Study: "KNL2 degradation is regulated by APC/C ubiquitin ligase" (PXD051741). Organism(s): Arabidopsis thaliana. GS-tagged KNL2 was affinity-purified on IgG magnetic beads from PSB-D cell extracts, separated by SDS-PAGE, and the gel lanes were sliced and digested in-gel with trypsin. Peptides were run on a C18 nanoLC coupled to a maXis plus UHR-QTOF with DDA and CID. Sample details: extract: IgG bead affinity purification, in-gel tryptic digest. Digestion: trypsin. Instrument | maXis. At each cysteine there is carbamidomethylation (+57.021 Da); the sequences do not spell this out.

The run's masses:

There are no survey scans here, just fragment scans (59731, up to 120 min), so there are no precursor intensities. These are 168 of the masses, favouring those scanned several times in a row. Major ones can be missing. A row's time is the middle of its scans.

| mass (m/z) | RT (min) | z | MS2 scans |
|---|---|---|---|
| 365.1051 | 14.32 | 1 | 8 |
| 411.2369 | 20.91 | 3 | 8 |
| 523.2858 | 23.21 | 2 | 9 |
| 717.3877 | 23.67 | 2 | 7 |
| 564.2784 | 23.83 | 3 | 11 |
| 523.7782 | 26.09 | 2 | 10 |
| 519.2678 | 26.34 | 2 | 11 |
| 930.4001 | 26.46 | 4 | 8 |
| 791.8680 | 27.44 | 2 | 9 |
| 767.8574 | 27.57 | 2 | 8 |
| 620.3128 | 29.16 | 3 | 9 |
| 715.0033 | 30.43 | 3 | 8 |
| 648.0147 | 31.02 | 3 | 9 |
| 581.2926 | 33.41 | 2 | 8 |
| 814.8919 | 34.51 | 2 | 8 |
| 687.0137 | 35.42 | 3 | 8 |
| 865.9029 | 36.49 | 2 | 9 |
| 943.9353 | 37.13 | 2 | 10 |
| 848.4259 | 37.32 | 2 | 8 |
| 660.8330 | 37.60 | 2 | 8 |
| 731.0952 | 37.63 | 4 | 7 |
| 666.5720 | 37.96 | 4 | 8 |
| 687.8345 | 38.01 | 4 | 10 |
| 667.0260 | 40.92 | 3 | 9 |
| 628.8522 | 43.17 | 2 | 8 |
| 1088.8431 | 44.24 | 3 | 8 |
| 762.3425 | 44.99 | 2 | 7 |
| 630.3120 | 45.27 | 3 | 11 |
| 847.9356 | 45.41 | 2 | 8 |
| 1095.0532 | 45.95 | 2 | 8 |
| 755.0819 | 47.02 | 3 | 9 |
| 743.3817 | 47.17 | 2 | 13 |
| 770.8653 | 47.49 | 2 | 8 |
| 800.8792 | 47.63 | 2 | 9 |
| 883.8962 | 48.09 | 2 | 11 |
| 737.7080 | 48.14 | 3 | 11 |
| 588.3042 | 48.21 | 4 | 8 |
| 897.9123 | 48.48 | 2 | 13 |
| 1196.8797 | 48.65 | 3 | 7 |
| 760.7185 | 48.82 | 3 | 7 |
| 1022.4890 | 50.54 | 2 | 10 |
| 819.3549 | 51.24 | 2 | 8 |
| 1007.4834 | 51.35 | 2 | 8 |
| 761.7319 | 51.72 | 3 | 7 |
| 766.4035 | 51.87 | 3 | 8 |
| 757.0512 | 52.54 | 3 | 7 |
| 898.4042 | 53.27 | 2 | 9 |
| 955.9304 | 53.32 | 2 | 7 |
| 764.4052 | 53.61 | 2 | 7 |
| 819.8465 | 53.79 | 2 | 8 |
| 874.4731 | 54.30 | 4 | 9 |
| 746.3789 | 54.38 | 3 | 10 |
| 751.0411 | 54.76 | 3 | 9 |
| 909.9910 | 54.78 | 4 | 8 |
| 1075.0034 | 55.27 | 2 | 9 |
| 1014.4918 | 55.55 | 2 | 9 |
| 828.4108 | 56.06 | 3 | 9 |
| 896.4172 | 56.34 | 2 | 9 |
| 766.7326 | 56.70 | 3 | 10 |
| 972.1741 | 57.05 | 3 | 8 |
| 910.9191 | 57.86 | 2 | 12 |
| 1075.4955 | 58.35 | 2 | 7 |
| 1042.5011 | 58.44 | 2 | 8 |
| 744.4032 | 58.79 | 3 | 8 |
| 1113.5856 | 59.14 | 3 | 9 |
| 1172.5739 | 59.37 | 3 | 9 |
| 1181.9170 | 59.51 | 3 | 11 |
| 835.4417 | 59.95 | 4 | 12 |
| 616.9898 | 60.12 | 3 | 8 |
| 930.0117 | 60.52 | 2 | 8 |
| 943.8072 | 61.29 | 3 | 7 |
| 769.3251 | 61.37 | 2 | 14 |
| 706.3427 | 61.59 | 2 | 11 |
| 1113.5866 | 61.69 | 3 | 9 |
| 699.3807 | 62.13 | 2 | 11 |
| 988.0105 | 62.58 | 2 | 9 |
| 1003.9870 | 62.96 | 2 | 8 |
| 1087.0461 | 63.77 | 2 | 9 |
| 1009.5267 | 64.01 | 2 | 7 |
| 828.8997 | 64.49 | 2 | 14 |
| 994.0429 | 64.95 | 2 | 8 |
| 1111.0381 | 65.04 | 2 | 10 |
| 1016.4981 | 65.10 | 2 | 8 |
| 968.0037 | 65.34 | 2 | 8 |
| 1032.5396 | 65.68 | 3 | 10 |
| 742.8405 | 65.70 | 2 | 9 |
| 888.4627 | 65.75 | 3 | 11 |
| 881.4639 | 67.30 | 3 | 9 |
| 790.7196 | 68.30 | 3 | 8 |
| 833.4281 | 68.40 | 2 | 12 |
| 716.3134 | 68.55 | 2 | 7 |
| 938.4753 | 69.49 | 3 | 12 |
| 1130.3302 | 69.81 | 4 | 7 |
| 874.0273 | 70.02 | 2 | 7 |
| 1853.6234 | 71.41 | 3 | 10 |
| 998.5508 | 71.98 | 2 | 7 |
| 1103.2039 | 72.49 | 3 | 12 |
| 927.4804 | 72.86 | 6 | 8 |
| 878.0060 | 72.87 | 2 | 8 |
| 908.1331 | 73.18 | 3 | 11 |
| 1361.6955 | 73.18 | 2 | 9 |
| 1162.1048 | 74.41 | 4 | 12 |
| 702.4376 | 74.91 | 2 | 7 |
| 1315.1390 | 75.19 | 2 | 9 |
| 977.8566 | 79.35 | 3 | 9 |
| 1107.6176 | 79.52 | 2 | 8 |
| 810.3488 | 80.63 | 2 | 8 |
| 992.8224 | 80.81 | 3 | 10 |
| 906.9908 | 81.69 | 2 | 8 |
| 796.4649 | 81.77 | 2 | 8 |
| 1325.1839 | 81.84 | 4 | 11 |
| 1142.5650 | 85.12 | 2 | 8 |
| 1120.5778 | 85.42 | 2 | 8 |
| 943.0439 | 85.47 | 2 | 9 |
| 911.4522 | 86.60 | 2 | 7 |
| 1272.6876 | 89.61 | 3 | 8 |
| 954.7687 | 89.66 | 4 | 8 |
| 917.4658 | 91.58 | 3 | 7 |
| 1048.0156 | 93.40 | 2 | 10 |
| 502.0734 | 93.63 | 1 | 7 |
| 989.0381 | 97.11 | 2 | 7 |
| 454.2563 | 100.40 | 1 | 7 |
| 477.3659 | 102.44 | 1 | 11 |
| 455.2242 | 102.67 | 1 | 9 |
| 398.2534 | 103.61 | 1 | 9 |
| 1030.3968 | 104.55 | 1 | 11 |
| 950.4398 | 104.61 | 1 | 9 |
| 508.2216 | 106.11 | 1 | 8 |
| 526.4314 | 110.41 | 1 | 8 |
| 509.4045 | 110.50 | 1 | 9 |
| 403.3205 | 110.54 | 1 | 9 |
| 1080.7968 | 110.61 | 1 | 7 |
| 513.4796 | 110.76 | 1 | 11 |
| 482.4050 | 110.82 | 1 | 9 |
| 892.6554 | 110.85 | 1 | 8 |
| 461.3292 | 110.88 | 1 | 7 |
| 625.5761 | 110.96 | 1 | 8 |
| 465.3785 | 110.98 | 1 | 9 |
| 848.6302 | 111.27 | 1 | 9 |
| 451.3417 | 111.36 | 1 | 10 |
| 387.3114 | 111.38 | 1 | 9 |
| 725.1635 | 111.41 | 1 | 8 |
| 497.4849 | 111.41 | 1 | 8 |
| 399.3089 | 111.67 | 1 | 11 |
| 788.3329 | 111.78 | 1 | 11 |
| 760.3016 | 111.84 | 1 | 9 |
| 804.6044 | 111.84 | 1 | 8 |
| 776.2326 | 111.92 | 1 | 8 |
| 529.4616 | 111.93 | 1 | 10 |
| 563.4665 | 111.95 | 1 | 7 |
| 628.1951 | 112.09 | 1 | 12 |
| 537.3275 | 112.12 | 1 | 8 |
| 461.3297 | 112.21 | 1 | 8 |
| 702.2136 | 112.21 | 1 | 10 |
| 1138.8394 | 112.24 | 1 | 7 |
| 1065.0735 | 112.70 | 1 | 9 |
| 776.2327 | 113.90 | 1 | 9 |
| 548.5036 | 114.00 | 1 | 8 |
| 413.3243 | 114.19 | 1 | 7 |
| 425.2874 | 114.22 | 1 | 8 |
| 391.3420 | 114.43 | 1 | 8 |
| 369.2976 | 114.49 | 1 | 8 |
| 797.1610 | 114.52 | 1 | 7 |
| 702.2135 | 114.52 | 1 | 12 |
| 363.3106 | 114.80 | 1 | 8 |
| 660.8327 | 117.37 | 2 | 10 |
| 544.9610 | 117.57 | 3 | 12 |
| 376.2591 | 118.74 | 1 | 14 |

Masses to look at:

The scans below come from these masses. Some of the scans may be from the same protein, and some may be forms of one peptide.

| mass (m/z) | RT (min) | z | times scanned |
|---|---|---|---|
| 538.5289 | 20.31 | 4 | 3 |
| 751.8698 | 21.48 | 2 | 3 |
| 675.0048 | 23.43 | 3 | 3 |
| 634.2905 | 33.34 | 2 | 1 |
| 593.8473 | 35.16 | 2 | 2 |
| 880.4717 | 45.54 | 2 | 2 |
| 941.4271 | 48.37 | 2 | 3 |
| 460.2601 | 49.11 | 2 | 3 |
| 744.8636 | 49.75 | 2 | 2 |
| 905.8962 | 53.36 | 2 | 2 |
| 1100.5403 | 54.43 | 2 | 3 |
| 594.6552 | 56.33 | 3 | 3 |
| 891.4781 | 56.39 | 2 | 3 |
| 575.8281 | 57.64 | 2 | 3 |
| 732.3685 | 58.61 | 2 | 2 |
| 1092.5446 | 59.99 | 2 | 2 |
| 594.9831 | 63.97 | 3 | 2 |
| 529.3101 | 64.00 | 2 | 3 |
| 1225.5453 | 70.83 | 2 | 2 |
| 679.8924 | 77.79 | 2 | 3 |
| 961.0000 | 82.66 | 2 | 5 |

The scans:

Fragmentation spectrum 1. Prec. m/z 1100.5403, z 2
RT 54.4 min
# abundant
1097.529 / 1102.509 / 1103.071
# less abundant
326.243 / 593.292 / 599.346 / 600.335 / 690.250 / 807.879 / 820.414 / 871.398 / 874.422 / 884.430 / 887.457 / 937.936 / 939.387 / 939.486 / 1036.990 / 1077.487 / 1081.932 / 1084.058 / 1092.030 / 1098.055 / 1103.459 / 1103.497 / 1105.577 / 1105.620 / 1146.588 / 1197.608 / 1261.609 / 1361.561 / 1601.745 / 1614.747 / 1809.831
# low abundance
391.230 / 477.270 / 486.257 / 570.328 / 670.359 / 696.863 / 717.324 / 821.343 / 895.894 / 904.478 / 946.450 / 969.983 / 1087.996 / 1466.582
Interpretation: LVISGEPENPM(+15.99)NPWGATPFK
Probability correct: 0.60
Other candidates: none
Peak annotations:
326.243 b3
391.230 y3
599.346 b6
937.936 y17++
939.486 b9
1092.030 p-NH3++
1197.608 y11-CH4SO
1261.609 y11
1601.745 y14
1809.831 b17

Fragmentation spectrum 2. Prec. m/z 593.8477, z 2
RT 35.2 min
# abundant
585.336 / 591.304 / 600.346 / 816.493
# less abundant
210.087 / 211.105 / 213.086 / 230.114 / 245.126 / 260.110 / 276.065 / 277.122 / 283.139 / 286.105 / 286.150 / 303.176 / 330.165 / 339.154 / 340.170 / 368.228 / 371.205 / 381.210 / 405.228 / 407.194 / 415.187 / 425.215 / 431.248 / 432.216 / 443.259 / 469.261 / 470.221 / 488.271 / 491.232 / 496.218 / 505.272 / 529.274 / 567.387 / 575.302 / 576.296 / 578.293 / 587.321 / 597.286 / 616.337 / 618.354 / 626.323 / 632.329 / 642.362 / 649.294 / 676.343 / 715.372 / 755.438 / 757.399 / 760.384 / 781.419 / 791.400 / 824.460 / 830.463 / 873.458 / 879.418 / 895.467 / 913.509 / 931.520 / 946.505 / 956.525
Interpretation: RVDASILSAVR
Probability correct: 0.99
Other candidates: none
Peak annotations:
371.205 b3
425.215 b4-NH3
529.274 b5
585.336 p-NH3++
642.362 b6
755.438 b7
816.493 y8
824.460 b8-H2O
913.509 b9
931.520 y9

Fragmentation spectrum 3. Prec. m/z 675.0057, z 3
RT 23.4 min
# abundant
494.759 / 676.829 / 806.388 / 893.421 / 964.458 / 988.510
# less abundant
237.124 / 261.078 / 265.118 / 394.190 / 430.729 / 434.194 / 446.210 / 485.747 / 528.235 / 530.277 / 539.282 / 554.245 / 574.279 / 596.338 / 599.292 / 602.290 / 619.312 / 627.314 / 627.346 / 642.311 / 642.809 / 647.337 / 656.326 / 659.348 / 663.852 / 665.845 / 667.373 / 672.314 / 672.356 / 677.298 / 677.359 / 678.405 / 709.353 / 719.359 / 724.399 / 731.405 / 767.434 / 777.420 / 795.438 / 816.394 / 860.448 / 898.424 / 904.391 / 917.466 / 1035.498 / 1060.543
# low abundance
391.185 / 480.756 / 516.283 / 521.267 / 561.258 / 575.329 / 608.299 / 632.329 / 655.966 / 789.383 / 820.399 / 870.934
Interpretation: TYGAKPIEGAAASSSQEEVK
Probability correct: 0.99
Other candidates: none
Peak annotations:
237.124 a2
265.118 b2
430.729 b8++
485.747 b10-H2O++
494.759 b10++
521.267 b5
530.277 b11++
539.282 internal PIEGAA
632.329 y5
719.359 y6
731.405 b7
806.388 y7
860.448 b8
870.934 y18-H2O++
893.421 y8
917.466 b9
964.458 y9
988.510 b10
1035.498 y10

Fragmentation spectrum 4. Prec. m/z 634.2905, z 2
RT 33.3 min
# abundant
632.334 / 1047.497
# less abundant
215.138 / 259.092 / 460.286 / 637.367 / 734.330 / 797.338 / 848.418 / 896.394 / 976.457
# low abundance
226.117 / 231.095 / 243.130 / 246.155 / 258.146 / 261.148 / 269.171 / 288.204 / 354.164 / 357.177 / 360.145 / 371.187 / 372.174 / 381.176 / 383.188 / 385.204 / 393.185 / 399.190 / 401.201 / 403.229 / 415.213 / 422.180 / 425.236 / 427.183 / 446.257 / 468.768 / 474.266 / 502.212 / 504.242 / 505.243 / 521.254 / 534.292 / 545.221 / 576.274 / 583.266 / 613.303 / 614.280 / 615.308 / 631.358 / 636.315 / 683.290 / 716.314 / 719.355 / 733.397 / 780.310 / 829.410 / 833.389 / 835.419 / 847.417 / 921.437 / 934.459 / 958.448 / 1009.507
Interpretation: EELVNNFCSR
Probability correct: 0.90
Other candidates: none
Peak annotations:
231.095 a2
259.092 b2
354.164 b3-H2O
372.174 b3
422.180 y3
505.243 y8++
683.290 y5
780.310 y6-NH3
797.338 y6
896.394 y7
1009.507 y8

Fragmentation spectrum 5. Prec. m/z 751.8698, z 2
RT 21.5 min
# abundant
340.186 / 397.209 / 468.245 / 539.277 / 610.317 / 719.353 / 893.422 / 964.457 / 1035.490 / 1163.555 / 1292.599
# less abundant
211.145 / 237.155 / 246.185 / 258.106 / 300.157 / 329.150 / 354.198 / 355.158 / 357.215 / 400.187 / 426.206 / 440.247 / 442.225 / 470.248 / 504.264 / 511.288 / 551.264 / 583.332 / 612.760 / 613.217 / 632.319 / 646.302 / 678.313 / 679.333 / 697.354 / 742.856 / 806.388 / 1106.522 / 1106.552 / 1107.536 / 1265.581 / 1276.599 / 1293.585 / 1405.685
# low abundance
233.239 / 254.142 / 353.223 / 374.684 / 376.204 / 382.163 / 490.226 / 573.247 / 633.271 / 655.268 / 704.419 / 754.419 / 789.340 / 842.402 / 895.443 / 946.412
Compared with scan 3, the neutral mass is about 520.27 Da lighter. Recurring here: scan 3's y5, y6, y7, y8, y9 and y10. Shifted by that mass: that scan's b8 to 340.186 (b3 here), b10 to 468.245 (b5 here).
Interpretation: PIEGAAASSSQEEVK
Probability correct: 0.99
Other candidates: none
Peak annotations:
211.145 b2
246.185 y2
258.106 internal QE
300.157 internal IEG
340.186 b3
357.215 y3-H2O
397.209 b4
440.247 a5
468.245 b5
504.264 y4
511.288 a6
539.277 b6
610.317 b7
632.319 y5
679.333 b8-H2O
697.354 b8
719.353 y6
742.856 p-H2O++
806.388 y7
893.422 y8
964.457 y9
1035.490 y10
1106.522 y11
1163.555 y12
1292.599 y13
1405.685 y14

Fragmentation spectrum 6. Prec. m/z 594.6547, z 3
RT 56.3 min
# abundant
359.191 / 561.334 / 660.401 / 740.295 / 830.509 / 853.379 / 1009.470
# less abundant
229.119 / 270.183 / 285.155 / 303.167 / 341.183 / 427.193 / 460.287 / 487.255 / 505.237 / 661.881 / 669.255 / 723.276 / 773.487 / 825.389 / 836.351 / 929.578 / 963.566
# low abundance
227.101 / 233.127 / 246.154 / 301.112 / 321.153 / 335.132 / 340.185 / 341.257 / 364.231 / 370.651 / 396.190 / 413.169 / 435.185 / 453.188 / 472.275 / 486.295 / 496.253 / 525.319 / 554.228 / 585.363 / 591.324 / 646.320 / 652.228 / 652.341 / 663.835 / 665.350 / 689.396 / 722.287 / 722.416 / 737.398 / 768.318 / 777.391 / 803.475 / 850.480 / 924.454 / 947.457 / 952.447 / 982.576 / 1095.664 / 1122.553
Interpretation: NHNSTDALVGLVTTLAR
Probability correct: 0.99
Other candidates: none
Peak annotations:
246.154 y2
270.183 internal LVG
335.132 b6++
370.651 b7++
427.193 b8++
453.188 b4
460.287 y4
505.237 b10++
554.228 b5
561.334 y5
652.228 b6-NH3
660.401 y6
669.255 b6
722.287 b7-H2O
740.295 b7
773.487 y7
825.389 a8
830.509 y8
836.351 b8-NH3
853.379 b8
924.454 a9
929.578 y9
952.447 b9
1009.470 b10
1122.553 b11

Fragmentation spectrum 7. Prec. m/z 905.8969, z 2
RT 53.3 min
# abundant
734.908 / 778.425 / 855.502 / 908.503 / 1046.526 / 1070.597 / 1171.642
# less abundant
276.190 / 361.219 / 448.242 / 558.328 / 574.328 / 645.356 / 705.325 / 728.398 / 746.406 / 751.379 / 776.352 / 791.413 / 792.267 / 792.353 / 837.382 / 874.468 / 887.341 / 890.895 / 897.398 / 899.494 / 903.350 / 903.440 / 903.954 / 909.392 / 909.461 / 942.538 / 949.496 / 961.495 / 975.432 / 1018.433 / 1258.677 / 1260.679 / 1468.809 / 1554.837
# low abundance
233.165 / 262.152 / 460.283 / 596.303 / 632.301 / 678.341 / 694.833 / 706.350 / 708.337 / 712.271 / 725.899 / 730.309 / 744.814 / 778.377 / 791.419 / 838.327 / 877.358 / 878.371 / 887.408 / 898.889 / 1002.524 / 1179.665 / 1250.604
Interpretation: no peptide assigned

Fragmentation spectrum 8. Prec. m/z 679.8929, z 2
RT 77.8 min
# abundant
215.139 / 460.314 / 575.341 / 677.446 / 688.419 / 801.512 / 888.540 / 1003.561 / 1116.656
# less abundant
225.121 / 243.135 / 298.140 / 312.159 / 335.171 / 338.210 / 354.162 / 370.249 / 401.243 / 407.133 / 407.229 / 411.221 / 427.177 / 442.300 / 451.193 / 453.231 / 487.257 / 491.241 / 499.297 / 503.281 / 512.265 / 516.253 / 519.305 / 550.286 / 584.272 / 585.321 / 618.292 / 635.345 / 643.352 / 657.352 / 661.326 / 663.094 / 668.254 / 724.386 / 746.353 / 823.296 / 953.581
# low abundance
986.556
Interpretation: ELLDSILDTIVK
Probability correct: 0.99
Other candidates: none
Peak annotations:
215.139 a2
225.121 b2-H2O
243.135 b2
338.210 b3-H2O
442.300 y4-H2O
453.231 b4-H2O
460.314 y4
575.341 y5
688.419 y6
801.512 y7
888.540 y8
986.556 y9-NH3
1003.561 y9
1116.656 y10

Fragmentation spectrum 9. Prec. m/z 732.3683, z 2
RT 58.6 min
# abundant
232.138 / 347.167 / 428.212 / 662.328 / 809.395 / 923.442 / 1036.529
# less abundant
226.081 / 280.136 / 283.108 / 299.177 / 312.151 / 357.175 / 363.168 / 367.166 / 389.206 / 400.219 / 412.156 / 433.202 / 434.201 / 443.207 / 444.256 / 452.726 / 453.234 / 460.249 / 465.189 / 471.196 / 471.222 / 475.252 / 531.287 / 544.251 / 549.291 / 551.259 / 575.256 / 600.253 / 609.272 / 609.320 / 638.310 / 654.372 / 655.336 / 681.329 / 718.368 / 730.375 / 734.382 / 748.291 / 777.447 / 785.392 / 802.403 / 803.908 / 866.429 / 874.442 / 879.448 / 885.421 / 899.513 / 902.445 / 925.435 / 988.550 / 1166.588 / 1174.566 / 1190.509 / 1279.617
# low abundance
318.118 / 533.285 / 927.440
Interpretation: ALNELNFMALN(+0.98)GR
Probability correct: 0.99
Other candidates: none
Peak annotations:
232.138 y2
299.177 b3
347.167 y3
357.175 internal LNE
400.219 a4
428.212 b4
460.249 y4
531.287 y5
638.310 b6-NH3
655.336 b6
662.328 y6
785.392 b7-NH3
802.403 b7
809.395 y7
923.442 y8
1036.529 y9
1279.617 y11

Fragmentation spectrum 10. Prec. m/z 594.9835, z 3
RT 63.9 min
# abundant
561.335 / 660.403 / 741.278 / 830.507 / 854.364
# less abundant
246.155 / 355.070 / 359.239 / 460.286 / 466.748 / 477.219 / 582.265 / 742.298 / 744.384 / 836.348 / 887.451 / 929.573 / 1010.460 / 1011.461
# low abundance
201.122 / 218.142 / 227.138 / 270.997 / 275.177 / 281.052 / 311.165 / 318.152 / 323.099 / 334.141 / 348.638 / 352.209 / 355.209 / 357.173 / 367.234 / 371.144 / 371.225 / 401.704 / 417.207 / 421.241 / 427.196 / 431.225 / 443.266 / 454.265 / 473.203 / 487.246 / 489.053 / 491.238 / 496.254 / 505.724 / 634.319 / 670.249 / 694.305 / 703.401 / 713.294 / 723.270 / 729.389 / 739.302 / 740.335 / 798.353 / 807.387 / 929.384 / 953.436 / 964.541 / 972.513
Against scan 6, this peptide measures about 0.99 Da heavier. The peaks in common include scan 6's y2, y4, y5, y6, y8 and y9. Shifted by that mass, divided by the ion's charge: scan 6's b6 to 670.249, b7 to 741.278, b7++ to 371.144, b8 to 854.364, b9 to 953.436.
Interpretation: N(+0.98)HNSTDALVGLVTTLAR
Probability correct: 0.75
Other candidates: NHN(+0.98)STDALVGLVTTLAR (0.20)
Peak annotations for the first candidate:
201.122 internal VT
246.155 y2
359.239 y3
371.144 b7++
371.225 internal GLVT
460.286 y4
477.219 b9++
505.724 b10++
561.335 y5
660.403 y6
670.249 b6
723.270 b7-H2O
741.278 b7
830.507 y8
836.348 b8-H2O
854.364 b8
929.573 y9
953.436 b9
1010.460 b10
1011.461 b10 isotope

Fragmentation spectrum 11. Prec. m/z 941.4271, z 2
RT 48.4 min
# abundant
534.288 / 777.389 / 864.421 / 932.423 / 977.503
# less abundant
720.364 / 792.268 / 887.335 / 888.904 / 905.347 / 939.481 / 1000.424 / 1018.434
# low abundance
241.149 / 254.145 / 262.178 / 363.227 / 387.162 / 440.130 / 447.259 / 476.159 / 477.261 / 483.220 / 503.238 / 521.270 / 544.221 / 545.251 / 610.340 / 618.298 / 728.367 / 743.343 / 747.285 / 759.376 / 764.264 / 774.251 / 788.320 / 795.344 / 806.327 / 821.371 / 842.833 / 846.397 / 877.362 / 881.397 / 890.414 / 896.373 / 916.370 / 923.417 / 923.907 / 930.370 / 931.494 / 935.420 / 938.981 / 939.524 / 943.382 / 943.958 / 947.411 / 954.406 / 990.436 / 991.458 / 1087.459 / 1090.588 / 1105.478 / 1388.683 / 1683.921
Interpretation: ASTASVGDGGQSSNDAKDSK
Probability correct: 0.45
Other candidates: none
Peak annotations:
477.261 y4
759.376 y7-H2O
777.389 y7
846.397 y8-H2O
864.421 y8
932.423 p-H2O++
1000.424 b12-H2O
1018.434 b12
1087.459 b13-H2O
1105.478 b13

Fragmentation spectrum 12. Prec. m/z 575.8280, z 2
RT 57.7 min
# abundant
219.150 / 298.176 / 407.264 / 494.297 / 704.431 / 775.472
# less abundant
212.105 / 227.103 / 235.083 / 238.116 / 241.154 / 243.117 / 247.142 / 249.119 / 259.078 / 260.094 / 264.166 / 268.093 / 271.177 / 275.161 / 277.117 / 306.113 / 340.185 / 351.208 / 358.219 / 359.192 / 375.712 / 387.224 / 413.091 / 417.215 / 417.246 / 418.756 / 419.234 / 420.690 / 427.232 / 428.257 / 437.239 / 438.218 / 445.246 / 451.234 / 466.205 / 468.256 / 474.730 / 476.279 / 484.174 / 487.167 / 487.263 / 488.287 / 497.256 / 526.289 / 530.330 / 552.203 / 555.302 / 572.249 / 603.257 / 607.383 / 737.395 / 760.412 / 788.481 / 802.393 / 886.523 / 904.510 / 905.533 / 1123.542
Interpretation: VFEAPLSFLK
Probability correct: 0.99
Other candidates: none
Peak annotations:
219.150 a2
247.142 b2
298.176 internal PLS
407.264 y3
476.279 y4-H2O
494.297 y4
526.289 y9++
607.383 y5
704.431 y6
775.472 y7
904.510 y8

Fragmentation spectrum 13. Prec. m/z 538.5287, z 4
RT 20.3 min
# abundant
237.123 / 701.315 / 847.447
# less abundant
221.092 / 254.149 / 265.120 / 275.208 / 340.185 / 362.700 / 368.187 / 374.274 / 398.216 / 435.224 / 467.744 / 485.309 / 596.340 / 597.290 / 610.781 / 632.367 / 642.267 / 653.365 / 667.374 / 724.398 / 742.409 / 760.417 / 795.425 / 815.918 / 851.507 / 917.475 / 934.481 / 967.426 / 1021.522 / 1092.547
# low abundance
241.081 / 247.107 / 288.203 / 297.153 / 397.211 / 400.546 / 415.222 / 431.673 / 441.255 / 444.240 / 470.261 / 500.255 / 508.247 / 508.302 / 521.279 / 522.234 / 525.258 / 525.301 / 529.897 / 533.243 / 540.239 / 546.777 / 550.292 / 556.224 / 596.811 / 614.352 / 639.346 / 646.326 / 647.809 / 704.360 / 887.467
Compared with scan 3, this peptide measures about 128.09 Da heavier. Recurring here: scan 3's b2, b5 and b9. Moved by the same mass: that scan's y5 to 760.417 (y6 here), y6 to 847.447 (y7 here), y7 to 934.481 (y8 here), y8 to 1021.522 (y9 here), y9 to 1092.547 (y10 here).
Interpretation: TYGAKPIEGAAASSSQEEVKK
Probability correct: 0.99
Other candidates: none
Peak annotations:
221.092 internal YG
237.123 a2
247.107 b2-H2O
254.149 y6+++
265.120 b2
275.208 y2
340.185 internal PIE
374.274 y3
415.222 y7-H2O++
467.744 y8++
485.309 y4-H2O
521.279 b5
546.777 y10++
614.352 y5-H2O
632.367 y5
646.326 y13++
742.409 y6-H2O
760.417 y6
815.918 y16++
847.447 y7
917.475 b9
934.481 y8
1021.522 y9
1092.547 y10

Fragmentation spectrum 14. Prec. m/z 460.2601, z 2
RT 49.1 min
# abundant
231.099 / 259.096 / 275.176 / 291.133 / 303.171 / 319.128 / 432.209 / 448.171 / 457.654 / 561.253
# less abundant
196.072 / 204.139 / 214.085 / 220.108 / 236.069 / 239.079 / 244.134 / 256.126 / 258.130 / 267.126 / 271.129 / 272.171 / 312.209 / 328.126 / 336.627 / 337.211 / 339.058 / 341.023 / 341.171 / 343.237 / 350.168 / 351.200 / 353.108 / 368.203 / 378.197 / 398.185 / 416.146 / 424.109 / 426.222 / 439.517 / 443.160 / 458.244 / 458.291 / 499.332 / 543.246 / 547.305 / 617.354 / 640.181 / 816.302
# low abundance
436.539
Interpretation: (+26.02)-LYEEIVK
Probability correct: 0.80
Other candidates: none
Peak annotations:
275.176 a2
303.171 b2
432.209 b3
543.246 b4-H2O
561.253 b4
617.354 y5

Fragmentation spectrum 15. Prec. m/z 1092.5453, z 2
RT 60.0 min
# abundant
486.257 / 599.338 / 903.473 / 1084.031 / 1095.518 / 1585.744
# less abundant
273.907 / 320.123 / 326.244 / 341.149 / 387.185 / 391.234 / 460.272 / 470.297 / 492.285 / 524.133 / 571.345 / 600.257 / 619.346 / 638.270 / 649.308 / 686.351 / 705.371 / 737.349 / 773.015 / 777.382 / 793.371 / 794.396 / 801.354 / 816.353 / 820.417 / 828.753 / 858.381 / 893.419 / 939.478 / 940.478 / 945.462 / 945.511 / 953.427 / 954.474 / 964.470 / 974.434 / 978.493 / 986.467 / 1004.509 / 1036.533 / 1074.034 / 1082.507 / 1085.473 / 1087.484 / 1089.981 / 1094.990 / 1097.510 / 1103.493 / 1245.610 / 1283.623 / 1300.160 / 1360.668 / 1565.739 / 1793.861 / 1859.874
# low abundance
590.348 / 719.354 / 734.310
Interpretation: LVISGEPENPMNPWGATPFK
Probability correct: 0.90
Other candidates: none
Peak annotations:
326.244 b3
387.185 internal ISGE
391.234 y3
470.297 b5
492.285 y4
571.345 a6
599.338 b6
793.371 y14++
903.473 y8
939.478 b9
986.467 y18++
1036.533 b10
1084.031 p-NH3++
1245.610 y11
1360.668 b13-H2O
1585.744 y14
1793.861 b17

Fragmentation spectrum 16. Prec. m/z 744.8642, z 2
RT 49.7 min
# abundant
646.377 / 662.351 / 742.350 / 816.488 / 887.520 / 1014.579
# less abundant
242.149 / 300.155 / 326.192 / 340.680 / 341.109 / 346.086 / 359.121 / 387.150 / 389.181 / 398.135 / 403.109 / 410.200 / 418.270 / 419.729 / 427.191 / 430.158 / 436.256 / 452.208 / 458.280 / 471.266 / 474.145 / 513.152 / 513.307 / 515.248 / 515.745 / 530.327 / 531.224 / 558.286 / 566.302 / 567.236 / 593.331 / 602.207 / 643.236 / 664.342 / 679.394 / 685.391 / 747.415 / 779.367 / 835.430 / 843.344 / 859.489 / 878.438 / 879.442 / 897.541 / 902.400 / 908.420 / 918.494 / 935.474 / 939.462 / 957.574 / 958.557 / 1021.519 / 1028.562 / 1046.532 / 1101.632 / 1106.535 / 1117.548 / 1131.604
Interpretation: AGDN(+0.98)DGAAAVLDSAIK
Probability correct: 0.85
Other candidates: none
Peak annotations:
242.149 internal AAV
341.109 b4-H2O
346.086 internal DN(+0.98)D
359.121 b4
403.109 internal GDN(+0.98)D
418.270 y4
471.266 y10-NH3++
474.145 b5
513.152 b6-H2O
602.207 b7
646.377 y6
816.488 y8
843.344 b10
887.520 y9
958.557 y10

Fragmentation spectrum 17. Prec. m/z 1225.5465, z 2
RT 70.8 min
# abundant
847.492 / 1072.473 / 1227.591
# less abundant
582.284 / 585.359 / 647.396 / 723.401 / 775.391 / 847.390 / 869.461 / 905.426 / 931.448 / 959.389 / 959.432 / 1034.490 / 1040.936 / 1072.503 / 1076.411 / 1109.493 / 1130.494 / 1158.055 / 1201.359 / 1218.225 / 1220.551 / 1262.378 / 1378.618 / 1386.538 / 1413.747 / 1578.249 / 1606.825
Interpretation: DIEDDIEEIGTWEDNSQNISK
Probability correct: 0.90
Other candidates: none
Peak annotations:
905.426 y8
959.389 b8
1034.490 y9
1072.473 b9
1220.551 y10
1378.618 y12

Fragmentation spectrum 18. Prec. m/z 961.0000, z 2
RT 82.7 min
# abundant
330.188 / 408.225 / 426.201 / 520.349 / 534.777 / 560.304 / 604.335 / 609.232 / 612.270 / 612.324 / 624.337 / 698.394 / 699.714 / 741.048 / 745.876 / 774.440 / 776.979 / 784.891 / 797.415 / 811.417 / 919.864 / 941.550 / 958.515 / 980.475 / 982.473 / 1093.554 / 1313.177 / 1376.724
Interpretation: unassigned

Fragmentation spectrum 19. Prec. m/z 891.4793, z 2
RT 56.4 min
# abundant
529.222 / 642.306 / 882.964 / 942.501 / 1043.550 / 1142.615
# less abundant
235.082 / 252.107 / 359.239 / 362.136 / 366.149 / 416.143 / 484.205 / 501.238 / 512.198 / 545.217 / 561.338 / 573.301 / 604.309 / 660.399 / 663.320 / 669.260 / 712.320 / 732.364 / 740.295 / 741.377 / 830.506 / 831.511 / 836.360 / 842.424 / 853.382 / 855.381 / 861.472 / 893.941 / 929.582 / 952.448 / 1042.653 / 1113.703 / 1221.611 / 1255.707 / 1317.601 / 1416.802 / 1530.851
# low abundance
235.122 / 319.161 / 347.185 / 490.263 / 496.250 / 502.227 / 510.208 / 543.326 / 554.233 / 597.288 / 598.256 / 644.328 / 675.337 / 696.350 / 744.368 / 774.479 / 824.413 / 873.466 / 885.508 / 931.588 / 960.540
Same neutral mass as scan 6, in a different charge state and at about the same time. Recurring here: scan 6's b6, b7, b8, b9, y5, y6, y8 and y9.
Interpretation: NHNSTDALVGLVTTLAR
Probability correct: 0.99
Other candidates: none
Peak annotations:
235.082 b2-NH3
252.107 b2
359.239 y3
366.149 b3
543.326 y5-H2O
554.233 b5
561.338 y5
660.399 y6
669.260 b6
740.295 b7
830.506 y8
836.360 b8-NH3
853.382 b8
882.964 p-NH3++
929.582 y9
952.448 b9
1042.653 y10
1113.703 y11
1221.611 b12
1416.802 y14
1530.851 y15

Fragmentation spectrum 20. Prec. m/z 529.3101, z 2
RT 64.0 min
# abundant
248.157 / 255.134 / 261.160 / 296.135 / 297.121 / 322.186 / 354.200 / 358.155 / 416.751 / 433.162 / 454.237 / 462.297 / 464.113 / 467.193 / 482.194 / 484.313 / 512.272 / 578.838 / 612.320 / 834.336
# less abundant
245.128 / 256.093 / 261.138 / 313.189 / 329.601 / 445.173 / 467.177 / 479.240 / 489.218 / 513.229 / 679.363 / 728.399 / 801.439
Interpretation: no confident match

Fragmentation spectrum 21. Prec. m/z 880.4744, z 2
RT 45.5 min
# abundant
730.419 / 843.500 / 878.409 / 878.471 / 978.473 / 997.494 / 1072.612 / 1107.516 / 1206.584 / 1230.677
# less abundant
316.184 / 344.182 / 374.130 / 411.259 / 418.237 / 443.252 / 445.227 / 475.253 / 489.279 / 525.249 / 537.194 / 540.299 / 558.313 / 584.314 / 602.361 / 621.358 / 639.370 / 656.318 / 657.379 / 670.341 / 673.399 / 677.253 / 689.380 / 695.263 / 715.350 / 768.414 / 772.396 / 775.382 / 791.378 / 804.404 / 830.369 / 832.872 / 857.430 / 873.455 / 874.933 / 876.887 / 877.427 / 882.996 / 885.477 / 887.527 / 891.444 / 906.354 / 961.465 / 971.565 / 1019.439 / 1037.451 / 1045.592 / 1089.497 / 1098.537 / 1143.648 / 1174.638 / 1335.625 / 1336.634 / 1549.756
Interpretation: IIETEEGTTATAALALR
Probability correct: 0.60
Other candidates: none
Peak annotations:
715.350 b6
887.527 y9
971.565 y10-NH3
1045.592 y11
1174.638 y12

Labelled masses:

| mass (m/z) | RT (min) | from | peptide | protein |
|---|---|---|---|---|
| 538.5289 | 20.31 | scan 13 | TYGAKPIEGAAASSSQEEVKK | Signal recognition particle subunit SRP72 (Q9FXD4) |
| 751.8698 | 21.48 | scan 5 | PIEGAAASSSQEEVK | Signal recognition particle subunit SRP72 (Q9FXD4) |
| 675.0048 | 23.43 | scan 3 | TYGAKPIEGAAASSSQEEVK | Signal recognition particle subunit SRP72 (Q9FXD4) |
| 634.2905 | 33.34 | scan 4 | EELVNNFCSR | VPS53 |
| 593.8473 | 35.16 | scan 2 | RVDASILSAVR | VPS53 |
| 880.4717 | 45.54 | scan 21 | IIETEEGTTATAALALR (uncertain) | ELP2, if the peptide is right |
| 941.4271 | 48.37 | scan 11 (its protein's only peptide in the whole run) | ASTASVGDGGQSSNDAKDSK (only a guess) | At3g13150, if the peptide is right (rests on one peptide) |
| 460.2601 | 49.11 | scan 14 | (+26.02)-LYEEIVK (uncertain) | Signal recognition particle subunit SRP72 (Q9FXD4), if the peptide is right |
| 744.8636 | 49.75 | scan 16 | AGDN(+0.98)DGAAAVLDSAIK | Signal recognition particle subunit SRP72 (Q9FXD4) |
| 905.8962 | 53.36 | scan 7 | no label | - |
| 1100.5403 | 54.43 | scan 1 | LVISGEPENPM(+15.99)NPWGATPFK (uncertain) | ARID3, if the peptide is right |
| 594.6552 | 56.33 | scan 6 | NHNSTDALVGLVTTLAR | Signal recognition particle subunit SRP72 (Q9FXD4) |
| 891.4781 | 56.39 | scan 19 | NHNSTDALVGLVTTLAR | Signal recognition particle subunit SRP72 (Q9FXD4) |
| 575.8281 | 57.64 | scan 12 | VFEAPLSFLK | ELP2 |
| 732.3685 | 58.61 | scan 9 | ALNELNFMALN(+0.98)GR | PAB8 |
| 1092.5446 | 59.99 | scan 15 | LVISGEPENPMNPWGATPFK | ARID3 |
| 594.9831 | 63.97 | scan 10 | N(+0.98)HNSTDALVGLVTTLAR (site uncertain) | Signal recognition particle subunit SRP72 (Q9FXD4) |
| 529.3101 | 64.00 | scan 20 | no label | - |
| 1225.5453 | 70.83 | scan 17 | DIEDDIEEIGTWEDNSQNISK | VPS53 |
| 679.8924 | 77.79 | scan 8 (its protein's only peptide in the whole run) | ELLDSILDTIVK | SEC8 (rests on one peptide) |
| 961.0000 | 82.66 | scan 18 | no label | - |

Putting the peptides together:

- Scans 2, 4 and 17: 3 peptides of Vacuolar protein sorting-associated protein 53 A (VPS53, Q0WQF4). These scans cover residues 36-46, 215-224 and 329-349 of its 828 residues.
- Scans 3, 5, 6, 10, 13, 16 and 19: 5 peptides of Signal recognition particle subunit SRP72 (At1g67680, Q9FXD4). These scans cover residues 444-459, 501-517 and 547-567 of its 664 residues. Scan 14 may belong here too.